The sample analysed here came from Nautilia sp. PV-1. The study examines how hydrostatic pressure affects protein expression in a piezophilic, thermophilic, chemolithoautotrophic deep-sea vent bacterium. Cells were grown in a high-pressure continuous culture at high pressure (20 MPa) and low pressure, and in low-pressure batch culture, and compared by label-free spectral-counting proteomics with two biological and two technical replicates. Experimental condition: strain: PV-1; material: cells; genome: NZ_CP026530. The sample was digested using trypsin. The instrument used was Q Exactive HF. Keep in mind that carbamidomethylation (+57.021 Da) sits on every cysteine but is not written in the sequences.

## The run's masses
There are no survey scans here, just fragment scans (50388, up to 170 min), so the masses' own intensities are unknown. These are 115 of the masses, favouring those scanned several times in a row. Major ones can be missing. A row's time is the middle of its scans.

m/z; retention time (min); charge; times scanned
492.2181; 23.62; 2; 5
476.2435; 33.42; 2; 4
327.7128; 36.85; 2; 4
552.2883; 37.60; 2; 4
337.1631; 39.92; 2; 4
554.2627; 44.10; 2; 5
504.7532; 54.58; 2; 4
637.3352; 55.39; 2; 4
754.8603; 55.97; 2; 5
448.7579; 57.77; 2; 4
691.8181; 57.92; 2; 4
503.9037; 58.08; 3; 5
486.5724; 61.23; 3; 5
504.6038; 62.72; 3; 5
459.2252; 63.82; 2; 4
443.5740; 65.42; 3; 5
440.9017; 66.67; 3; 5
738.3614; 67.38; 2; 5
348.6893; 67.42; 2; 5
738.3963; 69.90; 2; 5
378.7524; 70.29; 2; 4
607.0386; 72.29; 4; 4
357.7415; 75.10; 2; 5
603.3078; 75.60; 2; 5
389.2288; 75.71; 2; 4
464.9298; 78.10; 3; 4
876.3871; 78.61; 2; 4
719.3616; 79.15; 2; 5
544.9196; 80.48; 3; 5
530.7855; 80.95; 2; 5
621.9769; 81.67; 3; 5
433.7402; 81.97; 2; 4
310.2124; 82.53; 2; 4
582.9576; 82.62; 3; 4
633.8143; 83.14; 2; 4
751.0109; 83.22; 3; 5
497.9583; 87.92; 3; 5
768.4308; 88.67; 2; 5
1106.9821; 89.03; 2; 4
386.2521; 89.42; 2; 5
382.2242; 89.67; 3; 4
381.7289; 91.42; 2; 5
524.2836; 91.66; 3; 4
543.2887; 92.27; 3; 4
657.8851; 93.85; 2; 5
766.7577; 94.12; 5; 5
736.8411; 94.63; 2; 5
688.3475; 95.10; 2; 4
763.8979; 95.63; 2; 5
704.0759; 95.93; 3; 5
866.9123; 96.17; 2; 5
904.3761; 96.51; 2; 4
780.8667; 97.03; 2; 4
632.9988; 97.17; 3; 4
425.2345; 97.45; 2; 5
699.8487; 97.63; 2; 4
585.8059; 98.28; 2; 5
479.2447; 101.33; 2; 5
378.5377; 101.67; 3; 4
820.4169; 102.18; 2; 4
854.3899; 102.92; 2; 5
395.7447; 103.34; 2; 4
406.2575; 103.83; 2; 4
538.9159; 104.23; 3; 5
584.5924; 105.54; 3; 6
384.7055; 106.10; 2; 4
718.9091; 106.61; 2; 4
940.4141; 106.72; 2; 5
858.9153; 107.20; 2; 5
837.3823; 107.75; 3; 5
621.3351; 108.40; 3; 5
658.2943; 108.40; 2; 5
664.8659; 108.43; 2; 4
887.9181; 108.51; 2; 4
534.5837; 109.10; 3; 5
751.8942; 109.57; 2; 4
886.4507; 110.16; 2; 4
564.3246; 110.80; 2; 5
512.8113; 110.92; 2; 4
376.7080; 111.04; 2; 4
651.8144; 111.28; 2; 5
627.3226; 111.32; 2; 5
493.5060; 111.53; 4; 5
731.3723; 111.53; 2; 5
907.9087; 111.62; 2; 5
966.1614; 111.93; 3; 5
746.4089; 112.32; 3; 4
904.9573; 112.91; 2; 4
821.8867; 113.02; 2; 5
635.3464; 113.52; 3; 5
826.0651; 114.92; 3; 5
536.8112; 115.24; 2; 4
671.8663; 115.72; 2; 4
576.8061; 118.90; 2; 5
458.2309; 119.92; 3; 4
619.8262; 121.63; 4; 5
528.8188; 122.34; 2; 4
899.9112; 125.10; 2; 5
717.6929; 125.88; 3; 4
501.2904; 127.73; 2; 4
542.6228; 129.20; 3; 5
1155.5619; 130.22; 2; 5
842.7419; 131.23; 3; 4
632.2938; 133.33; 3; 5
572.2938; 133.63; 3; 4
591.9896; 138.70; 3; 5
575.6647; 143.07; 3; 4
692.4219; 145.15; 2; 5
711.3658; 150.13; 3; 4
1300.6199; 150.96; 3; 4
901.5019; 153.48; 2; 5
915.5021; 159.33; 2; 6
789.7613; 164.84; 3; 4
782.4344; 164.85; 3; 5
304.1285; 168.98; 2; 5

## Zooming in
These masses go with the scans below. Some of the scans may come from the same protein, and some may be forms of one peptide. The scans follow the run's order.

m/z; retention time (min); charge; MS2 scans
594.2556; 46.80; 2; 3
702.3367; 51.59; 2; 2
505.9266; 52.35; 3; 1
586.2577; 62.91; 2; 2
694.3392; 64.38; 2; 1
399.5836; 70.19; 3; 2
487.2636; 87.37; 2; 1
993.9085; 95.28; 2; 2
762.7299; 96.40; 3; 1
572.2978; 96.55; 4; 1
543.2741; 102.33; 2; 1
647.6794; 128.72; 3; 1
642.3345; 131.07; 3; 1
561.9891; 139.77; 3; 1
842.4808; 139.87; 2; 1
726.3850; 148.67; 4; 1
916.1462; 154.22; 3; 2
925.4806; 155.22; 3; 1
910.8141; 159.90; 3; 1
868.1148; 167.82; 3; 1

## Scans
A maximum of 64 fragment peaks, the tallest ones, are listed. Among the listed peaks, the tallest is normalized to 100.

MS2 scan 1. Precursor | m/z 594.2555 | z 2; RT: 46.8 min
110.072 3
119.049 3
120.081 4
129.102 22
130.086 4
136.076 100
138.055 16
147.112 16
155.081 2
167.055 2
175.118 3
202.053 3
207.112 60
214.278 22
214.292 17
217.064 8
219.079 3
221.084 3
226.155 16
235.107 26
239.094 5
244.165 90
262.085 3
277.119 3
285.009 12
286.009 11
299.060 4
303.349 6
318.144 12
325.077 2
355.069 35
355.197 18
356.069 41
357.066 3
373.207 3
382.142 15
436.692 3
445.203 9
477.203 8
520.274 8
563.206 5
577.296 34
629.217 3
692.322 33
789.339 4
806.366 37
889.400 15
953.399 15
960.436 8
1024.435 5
Fragment ions: 147.112 y1; 244.165 y2; 373.207 y3; 520.274 y4; 577.296 y5; 692.322 y6; 806.366 y7; 953.399 y8; 477.203 y8^2; 1024.435 y9; 235.107 b2; 382.142 b3; 129.102 y1-H2O; 130.086 y1-NH3; 226.155 y2-H2O; 355.197 y3-H2O; 789.339 y7-NH3; 889.400 y8-CH4SO; 445.203 y8-CH4SO^2; 960.436 y9-CH4SO; 318.144 b3-CH4SO; 207.112 a2; 219.079 AM(ox) internal; 262.085 M(ox)N internal; 277.119 FE internal; 120.081 immonium F; 136.076 immonium Y
Call: YAM(ox)NN(deam)GFEPK
Confidence: secure, 99%
Protein: UPF0033 domain-containing protein (NAMH_1292, B9L5P7, Nautilia profundicola)

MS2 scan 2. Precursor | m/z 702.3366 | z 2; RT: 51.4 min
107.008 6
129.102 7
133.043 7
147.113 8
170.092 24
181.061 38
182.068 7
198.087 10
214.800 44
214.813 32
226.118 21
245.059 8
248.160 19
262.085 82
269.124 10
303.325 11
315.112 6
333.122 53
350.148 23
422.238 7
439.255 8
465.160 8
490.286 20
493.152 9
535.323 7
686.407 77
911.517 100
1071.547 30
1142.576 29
Fragment ions: 147.113 y1; 248.160 y2; 490.286 y4; 686.407 y6; 911.517 y8; 1071.547 y9; 1142.576 y10; 262.085 b2; 333.122 b3; 493.152 b4; 129.102 y1-H2O; 198.087 b2-CH4SO; 245.059 b2-NH3; 269.124 b3-CH4SO; 315.112 b3-H2O; 465.160 a4; 226.118 PQ internal; 422.238 PQPV internal; 439.255 PVLE internal; 535.323 PQPVL internal; 133.043 immonium C(cam)
Call: NM(ox)ACPQPVLETK
Confidence: secure, 99%
Protein: UPF0033 domain-containing protein (NAMH_1292, B9L5P7, Nautilia profundicola)

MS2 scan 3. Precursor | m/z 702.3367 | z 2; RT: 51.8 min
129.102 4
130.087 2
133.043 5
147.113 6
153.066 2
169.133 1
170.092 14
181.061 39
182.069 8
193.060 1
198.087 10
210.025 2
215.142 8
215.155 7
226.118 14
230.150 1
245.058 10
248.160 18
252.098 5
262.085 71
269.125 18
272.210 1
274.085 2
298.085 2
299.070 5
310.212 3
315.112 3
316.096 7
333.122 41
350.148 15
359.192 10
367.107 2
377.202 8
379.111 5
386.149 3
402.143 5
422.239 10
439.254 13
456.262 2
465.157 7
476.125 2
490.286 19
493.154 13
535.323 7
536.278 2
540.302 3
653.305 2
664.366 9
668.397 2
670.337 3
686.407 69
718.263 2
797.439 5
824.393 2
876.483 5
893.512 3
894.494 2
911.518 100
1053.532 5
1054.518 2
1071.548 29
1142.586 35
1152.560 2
The same precursor as scan 2 and at about the same time. Shared peaks include scan 2's b4, y1, y2, y4, y6, y8, y9 and y10.
Fragment ions: 147.113 y1; 248.160 y2; 377.202 y3; 490.286 y4; 686.407 y6; 911.518 y8; 456.262 y8^2; 1071.548 y9; 536.278 y9^2; 1142.586 y10; 262.085 b2; 333.122 b3; 493.154 b4; 718.263 b6; 129.102 y1-H2O; 130.087 y1-NH3; 230.150 y2-H2O; 359.192 y3-H2O; 668.397 y6-H2O; 797.439 y7-NH3; 893.512 y8-H2O; 894.494 y8-NH3; 1053.532 y9-H2O; 1054.518 y9-NH3; 198.087 b2-CH4SO; 245.058 b2-NH3; 269.125 b3-CH4SO; 315.112 b3-H2O; 316.096 b3-NH3; 476.125 b4-NH3; 465.157 a4; 670.337 parent-CH4SO^2; 226.118 PQ internal; 310.212 PVL internal; 379.111 M(ox)AC internal; 386.149 CPQ internal; 422.239 PQPV internal; 439.254 PVLE internal; 535.323 PQPVL internal; 540.302 PVLET internal; 664.366 PQPVLE internal; 133.043 immonium C(cam)
Call: NM(ox)ACPQPVLETK
Confidence: secure, 99%
Protein: UPF0033 domain-containing protein (NAMH_1292, B9L5P7, Nautilia profundicola)

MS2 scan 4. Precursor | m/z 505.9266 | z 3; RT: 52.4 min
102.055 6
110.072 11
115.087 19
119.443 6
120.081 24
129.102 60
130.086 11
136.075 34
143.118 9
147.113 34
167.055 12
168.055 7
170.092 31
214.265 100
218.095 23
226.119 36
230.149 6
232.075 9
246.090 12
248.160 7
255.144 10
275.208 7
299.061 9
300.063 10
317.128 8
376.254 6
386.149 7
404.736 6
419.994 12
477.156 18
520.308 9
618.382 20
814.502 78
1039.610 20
Fragment ions: 147.113 y1; 275.208 y2; 376.254 y3; 618.382 y5; 814.502 y7; 1039.610 y9; 520.308 y9^2; 246.090 b2; 317.128 b3; 477.156 b4; 129.102 y1-H2O; 130.086 y1-NH3; 218.095 a2; 386.149 CPQ internal; 102.055 immonium E
Call: NMACPQPVLETKK
Confidence: secure, 99%
Protein: UPF0033 domain-containing protein (NAMH_1292, B9L5P7, Nautilia profundicola)

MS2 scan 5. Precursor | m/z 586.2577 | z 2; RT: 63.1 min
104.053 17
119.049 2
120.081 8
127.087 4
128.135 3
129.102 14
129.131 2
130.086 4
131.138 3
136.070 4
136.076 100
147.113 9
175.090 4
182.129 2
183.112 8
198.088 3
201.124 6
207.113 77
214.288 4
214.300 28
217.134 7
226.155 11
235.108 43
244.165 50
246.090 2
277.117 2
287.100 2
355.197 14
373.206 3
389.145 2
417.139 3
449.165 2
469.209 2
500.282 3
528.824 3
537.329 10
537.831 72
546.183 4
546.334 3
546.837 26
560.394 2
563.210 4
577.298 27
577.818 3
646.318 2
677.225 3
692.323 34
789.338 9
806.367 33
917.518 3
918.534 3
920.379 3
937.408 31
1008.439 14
Against scan 1, this peptide measures about 16.00 Da lighter. The peaks in common include scan 1's b2, y1, y2, y3, y5, y6 and y7. Moved by the same mass, divided by the ion's charge: that scan's y8 to 937.408, y8^2 to 469.209, y9 to 1008.439.
Fragment ions: 147.113 y1; 244.165 y2; 373.206 y3; 577.298 y5; 692.323 y6; 806.367 y7; 937.408 y8; 469.209 y8^2; 1008.439 y9; 235.108 b2; 129.102 y1-H2O; 130.086 y1-NH3; 226.155 y2-H2O; 355.197 y3-H2O; 789.338 y7-NH3; 920.379 y8-NH3; 207.113 a2; 246.090 MN internal; 277.117 FE internal; 287.100 NN(deam)G internal; 449.165 N(deam)GFE internal; 104.053 immonium M; 120.081 immonium F; 136.076 immonium Y
Call: YAMNN(deam)GFEPK
Confidence: secure, 99%
Protein: UPF0033 domain-containing protein (NAMH_1292, B9L5P7, Nautilia profundicola)

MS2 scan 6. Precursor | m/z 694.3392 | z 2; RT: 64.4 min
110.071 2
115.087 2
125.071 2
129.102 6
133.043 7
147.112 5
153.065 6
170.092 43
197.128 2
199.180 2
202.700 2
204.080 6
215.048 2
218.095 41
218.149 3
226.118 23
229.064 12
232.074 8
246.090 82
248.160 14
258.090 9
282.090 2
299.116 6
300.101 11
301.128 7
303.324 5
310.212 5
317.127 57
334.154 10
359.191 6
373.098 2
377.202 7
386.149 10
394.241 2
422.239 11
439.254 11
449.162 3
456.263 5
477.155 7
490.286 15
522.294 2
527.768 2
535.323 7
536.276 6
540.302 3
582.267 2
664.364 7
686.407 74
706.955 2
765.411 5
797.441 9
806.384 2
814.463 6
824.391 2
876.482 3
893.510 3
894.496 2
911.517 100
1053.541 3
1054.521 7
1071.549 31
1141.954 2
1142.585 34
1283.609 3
Relative to scan 2, this peptide measures about 15.99 Da lighter. Shared peaks include that scan's y1, y2, y4, y6, y8, y9 and y10. Shifted by that mass: that scan's b2 to 246.090, b3 to 317.127, b4 to 477.155.
Fragment ions: 147.112 y1; 248.160 y2; 377.202 y3; 490.286 y4; 686.407 y6; 814.463 y7; 911.517 y8; 456.263 y8^2; 1071.549 y9; 536.276 y9^2; 1142.585 y10; 246.090 b2; 317.127 b3; 477.155 b4; 129.102 y1-H2O; 359.191 y3-H2O; 797.441 y7-NH3; 893.510 y8-H2O; 894.496 y8-NH3; 1053.541 y9-H2O; 1054.521 y9-NH3; 527.768 y9-NH3^2; 229.064 b2-NH3; 299.116 b3-H2O; 300.101 b3-NH3; 218.095 a2; 449.162 a4; 197.128 PV internal; 204.080 AC-CO internal; 226.118 PQ internal; 232.074 AC internal; 258.090 CP internal; 310.212 PVL internal; 386.149 CPQ internal; 422.239 PQPV internal; 439.254 PVLE internal; 535.323 PQPVL internal; 540.302 PVLET internal; 664.364 PQPVLE internal; 133.043 immonium C(cam)
Call: NMACPQPVLETK
Confidence: secure, 99%
Protein: UPF0033 domain-containing protein (NAMH_1292, B9L5P7, Nautilia profundicola)

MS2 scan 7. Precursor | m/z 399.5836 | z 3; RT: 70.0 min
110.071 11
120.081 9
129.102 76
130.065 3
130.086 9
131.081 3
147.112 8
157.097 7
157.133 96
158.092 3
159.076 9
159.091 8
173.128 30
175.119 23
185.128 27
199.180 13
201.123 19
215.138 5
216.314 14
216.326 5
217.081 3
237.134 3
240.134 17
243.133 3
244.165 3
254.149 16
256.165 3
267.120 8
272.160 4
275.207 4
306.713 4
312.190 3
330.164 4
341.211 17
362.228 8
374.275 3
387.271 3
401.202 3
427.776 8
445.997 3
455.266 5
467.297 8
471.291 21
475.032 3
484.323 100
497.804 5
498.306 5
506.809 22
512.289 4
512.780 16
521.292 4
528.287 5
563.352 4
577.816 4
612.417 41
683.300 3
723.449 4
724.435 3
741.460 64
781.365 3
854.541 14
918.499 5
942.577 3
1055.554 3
Fragment ions: nothing assigned
Call: none found

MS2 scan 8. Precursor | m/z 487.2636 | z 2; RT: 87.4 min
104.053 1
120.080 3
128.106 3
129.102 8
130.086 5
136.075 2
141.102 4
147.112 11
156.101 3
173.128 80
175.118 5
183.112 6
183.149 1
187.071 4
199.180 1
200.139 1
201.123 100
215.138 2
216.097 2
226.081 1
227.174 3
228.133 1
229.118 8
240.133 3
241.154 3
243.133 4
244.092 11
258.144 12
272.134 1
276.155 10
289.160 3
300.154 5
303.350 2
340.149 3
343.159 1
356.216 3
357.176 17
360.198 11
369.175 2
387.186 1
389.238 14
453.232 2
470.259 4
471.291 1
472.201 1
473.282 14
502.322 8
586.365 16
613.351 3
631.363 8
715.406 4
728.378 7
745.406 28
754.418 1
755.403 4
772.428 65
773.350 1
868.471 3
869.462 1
Fragment ions: 147.112 y1; 276.155 y2; 389.238 y3; 502.322 y4; 631.363 y5; 745.406 y6; 229.118 b2; 343.159 b3; 472.201 b4; 129.102 y1-H2O; 130.086 y1-NH3; 258.144 y2-H2O; 613.351 y5-H2O; 728.378 y6-NH3; 201.123 a2; 199.180 LI-CO internal; 215.138 EL-CO internal; 216.097 TN internal; 226.081 NE-H2O internal; 227.174 LI internal; 243.133 EL internal; 244.092 NE internal; 356.216 ELI internal; 357.176 NEL internal; 470.259 NELI internal
Call: (+26)-TTNELIEK
Confidence: probable, 85%
Protein: AAA domain-containing protein (NAMH_0064, B9L798, Nautilia profundicola)

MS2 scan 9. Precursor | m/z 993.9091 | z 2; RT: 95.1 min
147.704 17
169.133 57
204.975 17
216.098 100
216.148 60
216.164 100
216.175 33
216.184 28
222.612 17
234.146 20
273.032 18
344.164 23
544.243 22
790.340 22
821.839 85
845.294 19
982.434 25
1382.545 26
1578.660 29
Fragment ions: 234.146 y2; 544.243 y4; 982.434 y8; 821.839 y14^2; 216.098 b2; 344.164 PVM(ox) internal
Call: NTEPVM(ox)DSDGSFFM(ox)YSK
Confidence: probable, 90%

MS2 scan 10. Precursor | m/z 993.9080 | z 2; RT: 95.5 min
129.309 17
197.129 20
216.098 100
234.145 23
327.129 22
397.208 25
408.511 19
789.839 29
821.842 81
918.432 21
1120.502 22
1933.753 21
Same precursor as scan 9 and at about the same time. The peaks in common include scan 9's b2, y2 and y14^2.
Fragment ions: 234.145 y2; 397.208 y3; 821.842 y14^2; 216.098 b2; 918.432 y8-CH4SO; 1120.502 y10-CH4SO; 789.839 y14-CH4SO^2; 327.129 b3-H2O; 197.129 PV internal
Call: NTEPVM(ox)DSDGSFFM(ox)YSK
Confidence: probable, 90%

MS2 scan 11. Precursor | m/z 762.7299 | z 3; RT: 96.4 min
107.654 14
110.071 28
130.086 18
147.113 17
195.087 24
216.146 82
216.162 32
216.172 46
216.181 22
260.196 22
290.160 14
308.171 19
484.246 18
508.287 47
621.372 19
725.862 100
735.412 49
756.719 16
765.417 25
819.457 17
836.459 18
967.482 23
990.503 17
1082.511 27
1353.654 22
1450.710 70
Fragment ions: 147.113 y1; 260.196 y2; 765.417 y6; 967.482 y8; 484.246 y8^2; 1082.511 y9; 1353.654 y12; 1450.710 y13; 725.862 y13^2; 195.087 b2; 308.171 b3; 508.287 b5; 621.372 b6; 735.412 b7; 836.459 b8; 130.086 y1-NH3; 290.160 b3-H2O; 756.719 parent-H2O^3; 110.071 immonium H
Call: HGITVLNTPGTIDSDYRGEIK
Confidence: secure, 99%
Protein: Deoxyuridine 5'-triphosphate nucleotidohydrolase (dut, B9L823, Nautilia profundicola)

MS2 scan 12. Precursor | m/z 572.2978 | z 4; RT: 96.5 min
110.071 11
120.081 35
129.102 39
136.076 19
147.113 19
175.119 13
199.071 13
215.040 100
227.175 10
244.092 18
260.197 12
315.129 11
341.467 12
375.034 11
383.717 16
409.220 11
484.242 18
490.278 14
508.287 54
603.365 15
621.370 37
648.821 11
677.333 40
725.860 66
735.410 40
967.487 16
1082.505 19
The same neutral mass as scan 11, in a different charge state and at about the same time. Shared peaks include that scan's b6, b7, y1, y2, y8, y8^2, y9 and y13^2.
Fragment ions: 147.113 y1; 260.197 y2; 967.487 y8; 484.242 y8^2; 1082.505 y9; 648.821 y11^2; 677.333 y12^2; 725.860 y13^2; 409.220 b4; 508.287 b5; 621.370 b6; 735.410 b7; 129.102 y1-H2O; 490.278 b5-H2O; 603.365 b6-H2O; 110.071 immonium H; 136.076 immonium Y
Call: HGITVLNTPGTIDSDYRGEIK
Confidence: secure, 99%
Protein: Deoxyuridine 5'-triphosphate nucleotidohydrolase (dut, B9L823, Nautilia profundicola)

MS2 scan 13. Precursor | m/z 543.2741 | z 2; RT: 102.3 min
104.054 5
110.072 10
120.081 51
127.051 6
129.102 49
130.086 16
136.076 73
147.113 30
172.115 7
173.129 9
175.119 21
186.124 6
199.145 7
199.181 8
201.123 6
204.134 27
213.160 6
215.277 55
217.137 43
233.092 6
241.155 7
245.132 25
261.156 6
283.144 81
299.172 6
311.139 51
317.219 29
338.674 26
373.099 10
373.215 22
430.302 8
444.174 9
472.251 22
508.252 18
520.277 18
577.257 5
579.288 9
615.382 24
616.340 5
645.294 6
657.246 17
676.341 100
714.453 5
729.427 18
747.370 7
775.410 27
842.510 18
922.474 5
Fragment ions: 175.119 y1; 508.252 y4; 579.288 y5; 676.341 y6; 338.674 y6^2; 775.410 y7; 922.474 y8; 311.139 b2; 283.144 a2; 120.081 immonium F; 136.076 immonium Y
Call: YFVPAGFER
Confidence: secure, 98%
Protein: Protein-L-isoaspartate O-methyltransferase (pcm, B9L6Z1, Nautilia profundicola)

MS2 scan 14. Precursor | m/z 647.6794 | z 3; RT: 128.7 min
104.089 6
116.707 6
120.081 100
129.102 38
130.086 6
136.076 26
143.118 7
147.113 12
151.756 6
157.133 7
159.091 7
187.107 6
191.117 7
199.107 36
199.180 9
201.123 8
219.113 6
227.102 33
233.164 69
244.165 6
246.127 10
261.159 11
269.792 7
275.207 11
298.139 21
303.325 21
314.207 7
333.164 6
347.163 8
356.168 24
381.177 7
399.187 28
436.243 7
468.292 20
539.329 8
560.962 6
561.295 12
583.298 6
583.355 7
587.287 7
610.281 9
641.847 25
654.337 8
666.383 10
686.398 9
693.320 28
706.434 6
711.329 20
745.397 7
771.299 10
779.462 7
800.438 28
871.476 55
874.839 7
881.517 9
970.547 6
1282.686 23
Fragment ions: 147.113 y1; 468.292 y4; 539.329 y5; 686.398 y6; 800.438 y7; 871.476 y8; 436.243 y8^2; 970.547 y9; 1282.686 y12; 641.847 y12^2; 560.962 y16^3; 261.159 b2; 129.102 y1-H2O; 130.086 y1-NH3; 201.123 y2-NH3; 314.207 y3-NH3; 233.164 a2; 191.117 FA-CO internal; 199.107 TP internal; 219.113 FA internal; 227.102 PE internal; 298.139 PEA internal; 356.168 FAH internal; 399.187 PEAT internal; 610.281 PEATPN internal; 120.081 immonium F; 561.295 y16^3 iso1
Call: LFPEATPNTVANFAHLAK
Confidence: secure, 99%
Protein: Peptidyl-prolyl cis-trans isomerase (NAMH_1140, B9LA78, Nautilia profundicola)

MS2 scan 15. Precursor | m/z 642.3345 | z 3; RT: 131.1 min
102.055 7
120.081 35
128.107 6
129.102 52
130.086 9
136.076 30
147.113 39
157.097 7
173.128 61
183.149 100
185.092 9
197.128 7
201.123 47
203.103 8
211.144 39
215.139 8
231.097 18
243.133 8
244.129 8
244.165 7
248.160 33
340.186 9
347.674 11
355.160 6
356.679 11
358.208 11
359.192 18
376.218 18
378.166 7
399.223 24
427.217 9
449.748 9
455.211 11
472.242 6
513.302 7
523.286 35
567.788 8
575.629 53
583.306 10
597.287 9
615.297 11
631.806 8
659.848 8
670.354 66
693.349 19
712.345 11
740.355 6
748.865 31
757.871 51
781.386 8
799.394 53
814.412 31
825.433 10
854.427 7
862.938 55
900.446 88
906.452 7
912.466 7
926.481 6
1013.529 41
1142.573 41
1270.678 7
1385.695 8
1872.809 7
Fragment ions: 147.113 y1; 248.160 y2; 376.218 y3; 523.286 y4; 670.354 y5; 799.394 y6; 900.446 y7; 1013.529 y8; 1142.573 y9; 1385.695 y11; 693.349 y11^2; 757.871 y12^2; 814.412 y13^2; 862.938 y14^2; 575.629 y14^3; 906.452 y15^2; 201.123 b2; 912.466 b8; 129.102 y1-H2O; 130.086 y1-NH3; 358.208 y3-H2O; 359.192 y3-NH3; 781.386 y6-H2O; 748.865 y12-H2O^2; 854.427 y14-NH3^2; 173.128 a2; 157.097 SP-CO internal; 183.149 PI-CO internal; 185.092 SP internal; 197.128 IT-H2O internal; 203.103 TE-CO internal; 211.144 PI internal; 215.139 IT internal; 231.097 TE internal; 243.133 IE internal; 244.129 DK internal; 340.186 PIE internal; 378.166 TEF internal; 427.217 SPIE internal; 455.211 PIED internal; 583.306 PIEDK internal; 712.345 PIEDKE internal; 102.055 immonium E; 120.081 immonium F
Call: ISPIEDKEITEFFQTK
Confidence: secure, 99%
Protein: UDP-glucose 6-dehydrogenase (NAMH_1675, B9L6R7, Nautilia profundicola)

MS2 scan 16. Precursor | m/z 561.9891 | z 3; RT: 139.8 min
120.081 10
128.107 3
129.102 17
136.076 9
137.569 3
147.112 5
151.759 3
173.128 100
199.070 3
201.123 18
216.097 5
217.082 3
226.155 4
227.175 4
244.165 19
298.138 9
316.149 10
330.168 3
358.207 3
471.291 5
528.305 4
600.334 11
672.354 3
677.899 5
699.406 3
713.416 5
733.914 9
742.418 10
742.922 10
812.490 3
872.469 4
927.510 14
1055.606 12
Fragment ions: 147.112 y1; 244.165 y2; 358.207 y3; 471.291 y4; 600.334 y5; 713.416 y6; 812.490 y7; 927.510 y8; 1055.606 y9; 528.305 y9^2; 677.899 y12^2; 742.418 y13^2; 201.123 b2; 330.168 b3; 872.469 b8; 129.102 y1-H2O; 226.155 y2-H2O; 173.128 a2; 199.070 ES-H2O internal; 217.082 ES internal; 298.138 ESV-H2O internal; 316.149 ESV internal; 742.922 y13^2 iso1
Call: SIESVIKDVIEINPK
Confidence: secure, 99%
Protein: UDP-glucose 6-dehydrogenase (NAMH_1675, B9L6R7, Nautilia profundicola)

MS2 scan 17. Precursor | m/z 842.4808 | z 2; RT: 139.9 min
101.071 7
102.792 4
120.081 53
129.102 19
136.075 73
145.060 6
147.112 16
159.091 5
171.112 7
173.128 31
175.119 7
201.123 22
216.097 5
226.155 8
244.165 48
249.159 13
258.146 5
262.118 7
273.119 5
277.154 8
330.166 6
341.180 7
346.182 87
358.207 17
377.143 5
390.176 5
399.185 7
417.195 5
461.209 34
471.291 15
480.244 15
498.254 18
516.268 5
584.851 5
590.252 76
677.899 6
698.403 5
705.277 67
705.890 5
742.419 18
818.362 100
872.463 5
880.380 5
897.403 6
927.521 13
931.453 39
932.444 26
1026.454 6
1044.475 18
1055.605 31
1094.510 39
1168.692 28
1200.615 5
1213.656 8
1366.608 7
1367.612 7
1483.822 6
Same neutral mass as scan 16, at another charge and at about the same time. The peaks in common include that scan's y1, y2, y3, y4, y8, y9, y12^2 and y13^2.
Fragment ions: 147.112 y1; 244.165 y2; 358.207 y3; 471.291 y4; 927.521 y8; 1055.605 y9; 1168.692 y10; 584.851 y10^2; 677.899 y12^2; 1483.822 y13; 742.419 y13^2; 201.123 b2; 330.166 b3; 417.195 b4; 516.268 b5; 872.463 b8; 1213.656 b11; 129.102 y1-H2O; 226.155 y2-H2O; 341.180 y3-NH3; 399.185 b4-H2O; 498.254 b5-H2O; 173.128 a2
Call: SIESVIKDVIEINPK
Confidence: secure, 99%
Protein: UDP-glucose 6-dehydrogenase (NAMH_1675, B9L6R7, Nautilia profundicola)

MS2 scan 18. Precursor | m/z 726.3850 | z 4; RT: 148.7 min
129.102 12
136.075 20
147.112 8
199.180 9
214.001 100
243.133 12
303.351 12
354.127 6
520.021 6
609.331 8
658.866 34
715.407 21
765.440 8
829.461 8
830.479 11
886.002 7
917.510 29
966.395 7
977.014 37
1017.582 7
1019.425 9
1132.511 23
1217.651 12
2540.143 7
Fragment ions: 830.479 y7; 917.510 y8; 1217.651 y11; 609.331 y11^2; 658.866 y12^2; 715.407 y13^2; 829.461 y15^2; 886.002 y16^2; 1019.425 b9; 1132.511 b10
Call: KALEEM(ox)DEGILEVLVNSVSSVQNVKR
Confidence: probable, 90%
Protein: UPF0033 domain-containing protein (NAMH_1292, B9L5P7, Nautilia profundicola)

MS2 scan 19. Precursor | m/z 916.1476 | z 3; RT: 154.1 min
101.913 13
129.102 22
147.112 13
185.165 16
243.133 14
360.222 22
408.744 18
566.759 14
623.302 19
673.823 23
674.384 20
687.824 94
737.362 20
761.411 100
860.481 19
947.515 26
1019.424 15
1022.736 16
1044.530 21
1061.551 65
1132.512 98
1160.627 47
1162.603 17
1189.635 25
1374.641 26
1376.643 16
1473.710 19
Against scan 18, this peptide measures about 156.09 Da lighter. Shared peaks include that scan's b9 and b10. Shifted by that mass: that scan's y7 to 674.384 (y6 here), y8 to 761.411 (y7 here), y11 to 1061.551 (y10 here).
Fragment ions: 147.112 y1; 360.222 y3; 674.384 y6; 761.411 y7; 860.481 y8; 947.515 y9; 1061.551 y10; 1160.627 y11; 1019.424 b9; 1132.512 b10; 566.759 b10^2; 623.302 b11^2; 1374.641 b12; 687.824 b12^2; 1473.710 b13; 737.362 b13^2; 129.102 y1-H2O; 1044.530 y10-NH3; 243.133 LE internal
Call: KALEEM(ox)DEGILEVLVNSVSSVQNVK
Confidence: secure, 99%
Protein: UPF0033 domain-containing protein (NAMH_1292, B9L5P7, Nautilia profundicola)

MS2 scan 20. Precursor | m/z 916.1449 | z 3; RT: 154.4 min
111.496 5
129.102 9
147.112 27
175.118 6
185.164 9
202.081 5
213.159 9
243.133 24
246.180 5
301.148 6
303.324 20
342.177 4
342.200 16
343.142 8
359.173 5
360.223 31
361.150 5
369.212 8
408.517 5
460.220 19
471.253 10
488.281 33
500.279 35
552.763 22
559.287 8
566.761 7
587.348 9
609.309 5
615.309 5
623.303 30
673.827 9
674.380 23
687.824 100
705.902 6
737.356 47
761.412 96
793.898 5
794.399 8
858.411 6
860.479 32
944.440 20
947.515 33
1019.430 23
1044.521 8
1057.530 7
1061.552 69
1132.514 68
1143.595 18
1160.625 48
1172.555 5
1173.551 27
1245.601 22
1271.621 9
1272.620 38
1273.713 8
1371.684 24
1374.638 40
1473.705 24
The same precursor as scan 19 and at about the same time. Recurring here: that scan's y1, y3, y6, y7, y8, y9, y10 and y11.
Fragment ions: 147.112 y1; 246.180 y2; 360.223 y3; 488.281 y4; 587.348 y5; 674.380 y6; 761.412 y7; 860.479 y8; 947.515 y9; 1061.552 y10; 1160.625 y11; 1273.713 y12; 1019.430 b9; 1132.514 b10; 566.761 b10^2; 1245.601 b11; 623.303 b11^2; 1374.638 b12; 687.824 b12^2; 1473.705 b13; 737.356 b13^2; 793.898 b14^2; 129.102 y1-H2O; 471.253 y4-NH3; 1044.521 y10-NH3; 1143.595 y11-NH3; 185.164 VL-CO internal; 202.081 NS internal; 213.159 VL internal; 243.133 LE internal; 301.148 VNS internal; 342.177 VQN internal; 342.200 LEV internal; 794.399 b14^2 iso1
Call: KALEEM(ox)DEGILEVLVNSVSSVQNVK
Confidence: secure, 99%
Protein: UPF0033 domain-containing protein (NAMH_1292, B9L5P7, Nautilia profundicola)
Probable second peptide in the scan: VTCVVVDISQNDPEVR, charge 2, m/z 915.46; its peaks: 175.118 y1; 361.150 b3; 460.220 b4; 500.279 y4; 559.287 b5; 615.309 y5; 944.440 y8; 1172.555 y10; 1271.621 y11

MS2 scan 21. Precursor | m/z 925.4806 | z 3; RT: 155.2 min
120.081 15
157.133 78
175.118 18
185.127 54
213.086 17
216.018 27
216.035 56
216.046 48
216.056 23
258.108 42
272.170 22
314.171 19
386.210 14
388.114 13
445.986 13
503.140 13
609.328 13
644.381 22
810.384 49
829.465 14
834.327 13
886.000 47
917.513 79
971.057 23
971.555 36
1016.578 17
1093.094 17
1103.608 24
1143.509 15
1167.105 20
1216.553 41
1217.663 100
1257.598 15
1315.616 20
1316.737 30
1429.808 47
Relative to scan 18, this peptide measures about 128.09 Da lighter. Recurring here: that scan's y8, y11, y11^2, y15^2 and y16^2.
Fragment ions: 175.118 y1; 644.381 y5; 917.513 y8; 1016.578 y9; 1103.608 y10; 1217.663 y11; 609.328 y11^2; 1316.737 y12; 1429.808 y13; 829.465 y15^2; 886.000 y16^2; 971.057 y18^2; 1093.094 y20^2; 185.127 b2; 314.171 b3; 834.327 b7; 157.133 a2; 971.555 y18^2 iso1
Call: ALEEM(ox)DEGILEVLVNSVSSVQNVKR
Confidence: secure, 99%
Protein: UPF0033 domain-containing protein (NAMH_1292, B9L5P7, Nautilia profundicola)

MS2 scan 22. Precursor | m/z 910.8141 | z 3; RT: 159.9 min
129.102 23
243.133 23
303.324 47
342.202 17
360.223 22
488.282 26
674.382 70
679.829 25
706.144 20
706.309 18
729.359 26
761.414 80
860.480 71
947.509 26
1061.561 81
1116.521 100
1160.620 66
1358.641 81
Compared with scan 20, the neutral mass is about 15.99 Da lighter. Shared peaks include scan 20's y3, y4, y6, y7, y8, y9, y10 and y11. Shifted by that mass, divided by the ion's charge: that scan's b10 to 1116.521, b12 to 1358.641, b12^2 to 679.829, b13^2 to 729.359.
Fragment ions: 360.223 y3; 488.282 y4; 674.382 y6; 761.414 y7; 860.480 y8; 947.509 y9; 1061.561 y10; 1160.620 y11; 1116.521 b10; 1358.641 b12; 679.829 b12^2; 729.359 b13^2; 129.102 y1-H2O; 243.133 LE internal; 342.202 LEV internal
Call: KALEEMDEGILEVLVNSVSSVQNVK
Confidence: probable, 90%
Protein: UPF0033 domain-containing protein (NAMH_1292, B9L5P7, Nautilia profundicola)

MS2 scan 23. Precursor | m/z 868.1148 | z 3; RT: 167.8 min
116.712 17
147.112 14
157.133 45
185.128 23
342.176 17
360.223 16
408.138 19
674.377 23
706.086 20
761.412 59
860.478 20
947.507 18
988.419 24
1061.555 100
Compared with scan 22, the neutral mass is about 128.10 Da lighter. The peaks in common include that scan's y3, y6, y7, y8, y9 and y10. Moved by the same mass: scan 22's b10 to 988.419 (b9 here).
Fragment ions: 147.112 y1; 360.223 y3; 674.377 y6; 761.412 y7; 860.478 y8; 947.507 y9; 1061.555 y10; 185.128 b2; 988.419 b9; 157.133 a2; 342.176 VQN internal
Call: ALEEMDEGILEVLVNSVSSVQNVK
Confidence: probable, 90%
Protein: UPF0033 domain-containing protein (NAMH_1292, B9L5P7, Nautilia profundicola)

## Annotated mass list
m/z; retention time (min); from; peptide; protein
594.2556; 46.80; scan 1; YAM(ox)NN(deam)GFEPK; UPF0033 domain-containing protein (B9L5P7)
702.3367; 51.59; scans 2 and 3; NM(ox)ACPQPVLETK; UPF0033 domain-containing protein (B9L5P7)
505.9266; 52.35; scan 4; NMACPQPVLETKK; UPF0033 domain-containing protein (B9L5P7)
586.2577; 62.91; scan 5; YAMNN(deam)GFEPK; UPF0033 domain-containing protein (B9L5P7)
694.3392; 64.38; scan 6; NMACPQPVLETK; UPF0033 domain-containing protein (B9L5P7)
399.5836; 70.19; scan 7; no label; -
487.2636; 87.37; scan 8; (+26)-TTNELIEK; AAA domain-containing protein (B9L798)
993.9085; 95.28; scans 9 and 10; NTEPVM(ox)DSDGSFFM(ox)YSK; -
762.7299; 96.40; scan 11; HGITVLNTPGTIDSDYRGEIK; dut
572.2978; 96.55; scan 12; HGITVLNTPGTIDSDYRGEIK; dut
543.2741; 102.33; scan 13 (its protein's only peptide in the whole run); YFVPAGFER; pcm (rests on one peptide)
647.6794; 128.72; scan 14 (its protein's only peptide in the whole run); LFPEATPNTVANFAHLAK; Peptidyl-prolyl cis-trans isomerase (B9LA78) (rests on one peptide)
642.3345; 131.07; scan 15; ISPIEDKEITEFFQTK; UDP-glucose 6-dehydrogenase (B9L6R7)
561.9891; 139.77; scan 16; SIESVIKDVIEINPK; UDP-glucose 6-dehydrogenase (B9L6R7)
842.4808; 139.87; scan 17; SIESVIKDVIEINPK; UDP-glucose 6-dehydrogenase (B9L6R7)
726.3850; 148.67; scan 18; KALEEM(ox)DEGILEVLVNSVSSVQNVKR; UPF0033 domain-containing protein (B9L5P7)
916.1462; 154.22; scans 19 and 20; KALEEM(ox)DEGILEVLVNSVSSVQNVK; UPF0033 domain-containing protein (B9L5P7)
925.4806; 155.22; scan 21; ALEEM(ox)DEGILEVLVNSVSSVQNVKR; UPF0033 domain-containing protein (B9L5P7)
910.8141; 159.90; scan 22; KALEEMDEGILEVLVNSVSSVQNVK; UPF0033 domain-containing protein (B9L5P7)
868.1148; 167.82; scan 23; ALEEMDEGILEVLVNSVSSVQNVK; UPF0033 domain-containing protein (B9L5P7)

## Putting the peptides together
- Scans 1, 2, 3, 4, 5, 6, 18, 19, 20, 21, 22 and 23: 7 peptides of UPF0033 domain-containing protein (NAMH_1292, B9L5P7, Nautilia profundicola). These scans cover residues 9-56 of its 198 residues.
- Scans 15, 16 and 17: 2 peptides of UDP-glucose 6-dehydrogenase (NAMH_1675, B9L6R7, Nautilia profundicola). These scans cover residues 42-57 and 96-110 of its 126 residues.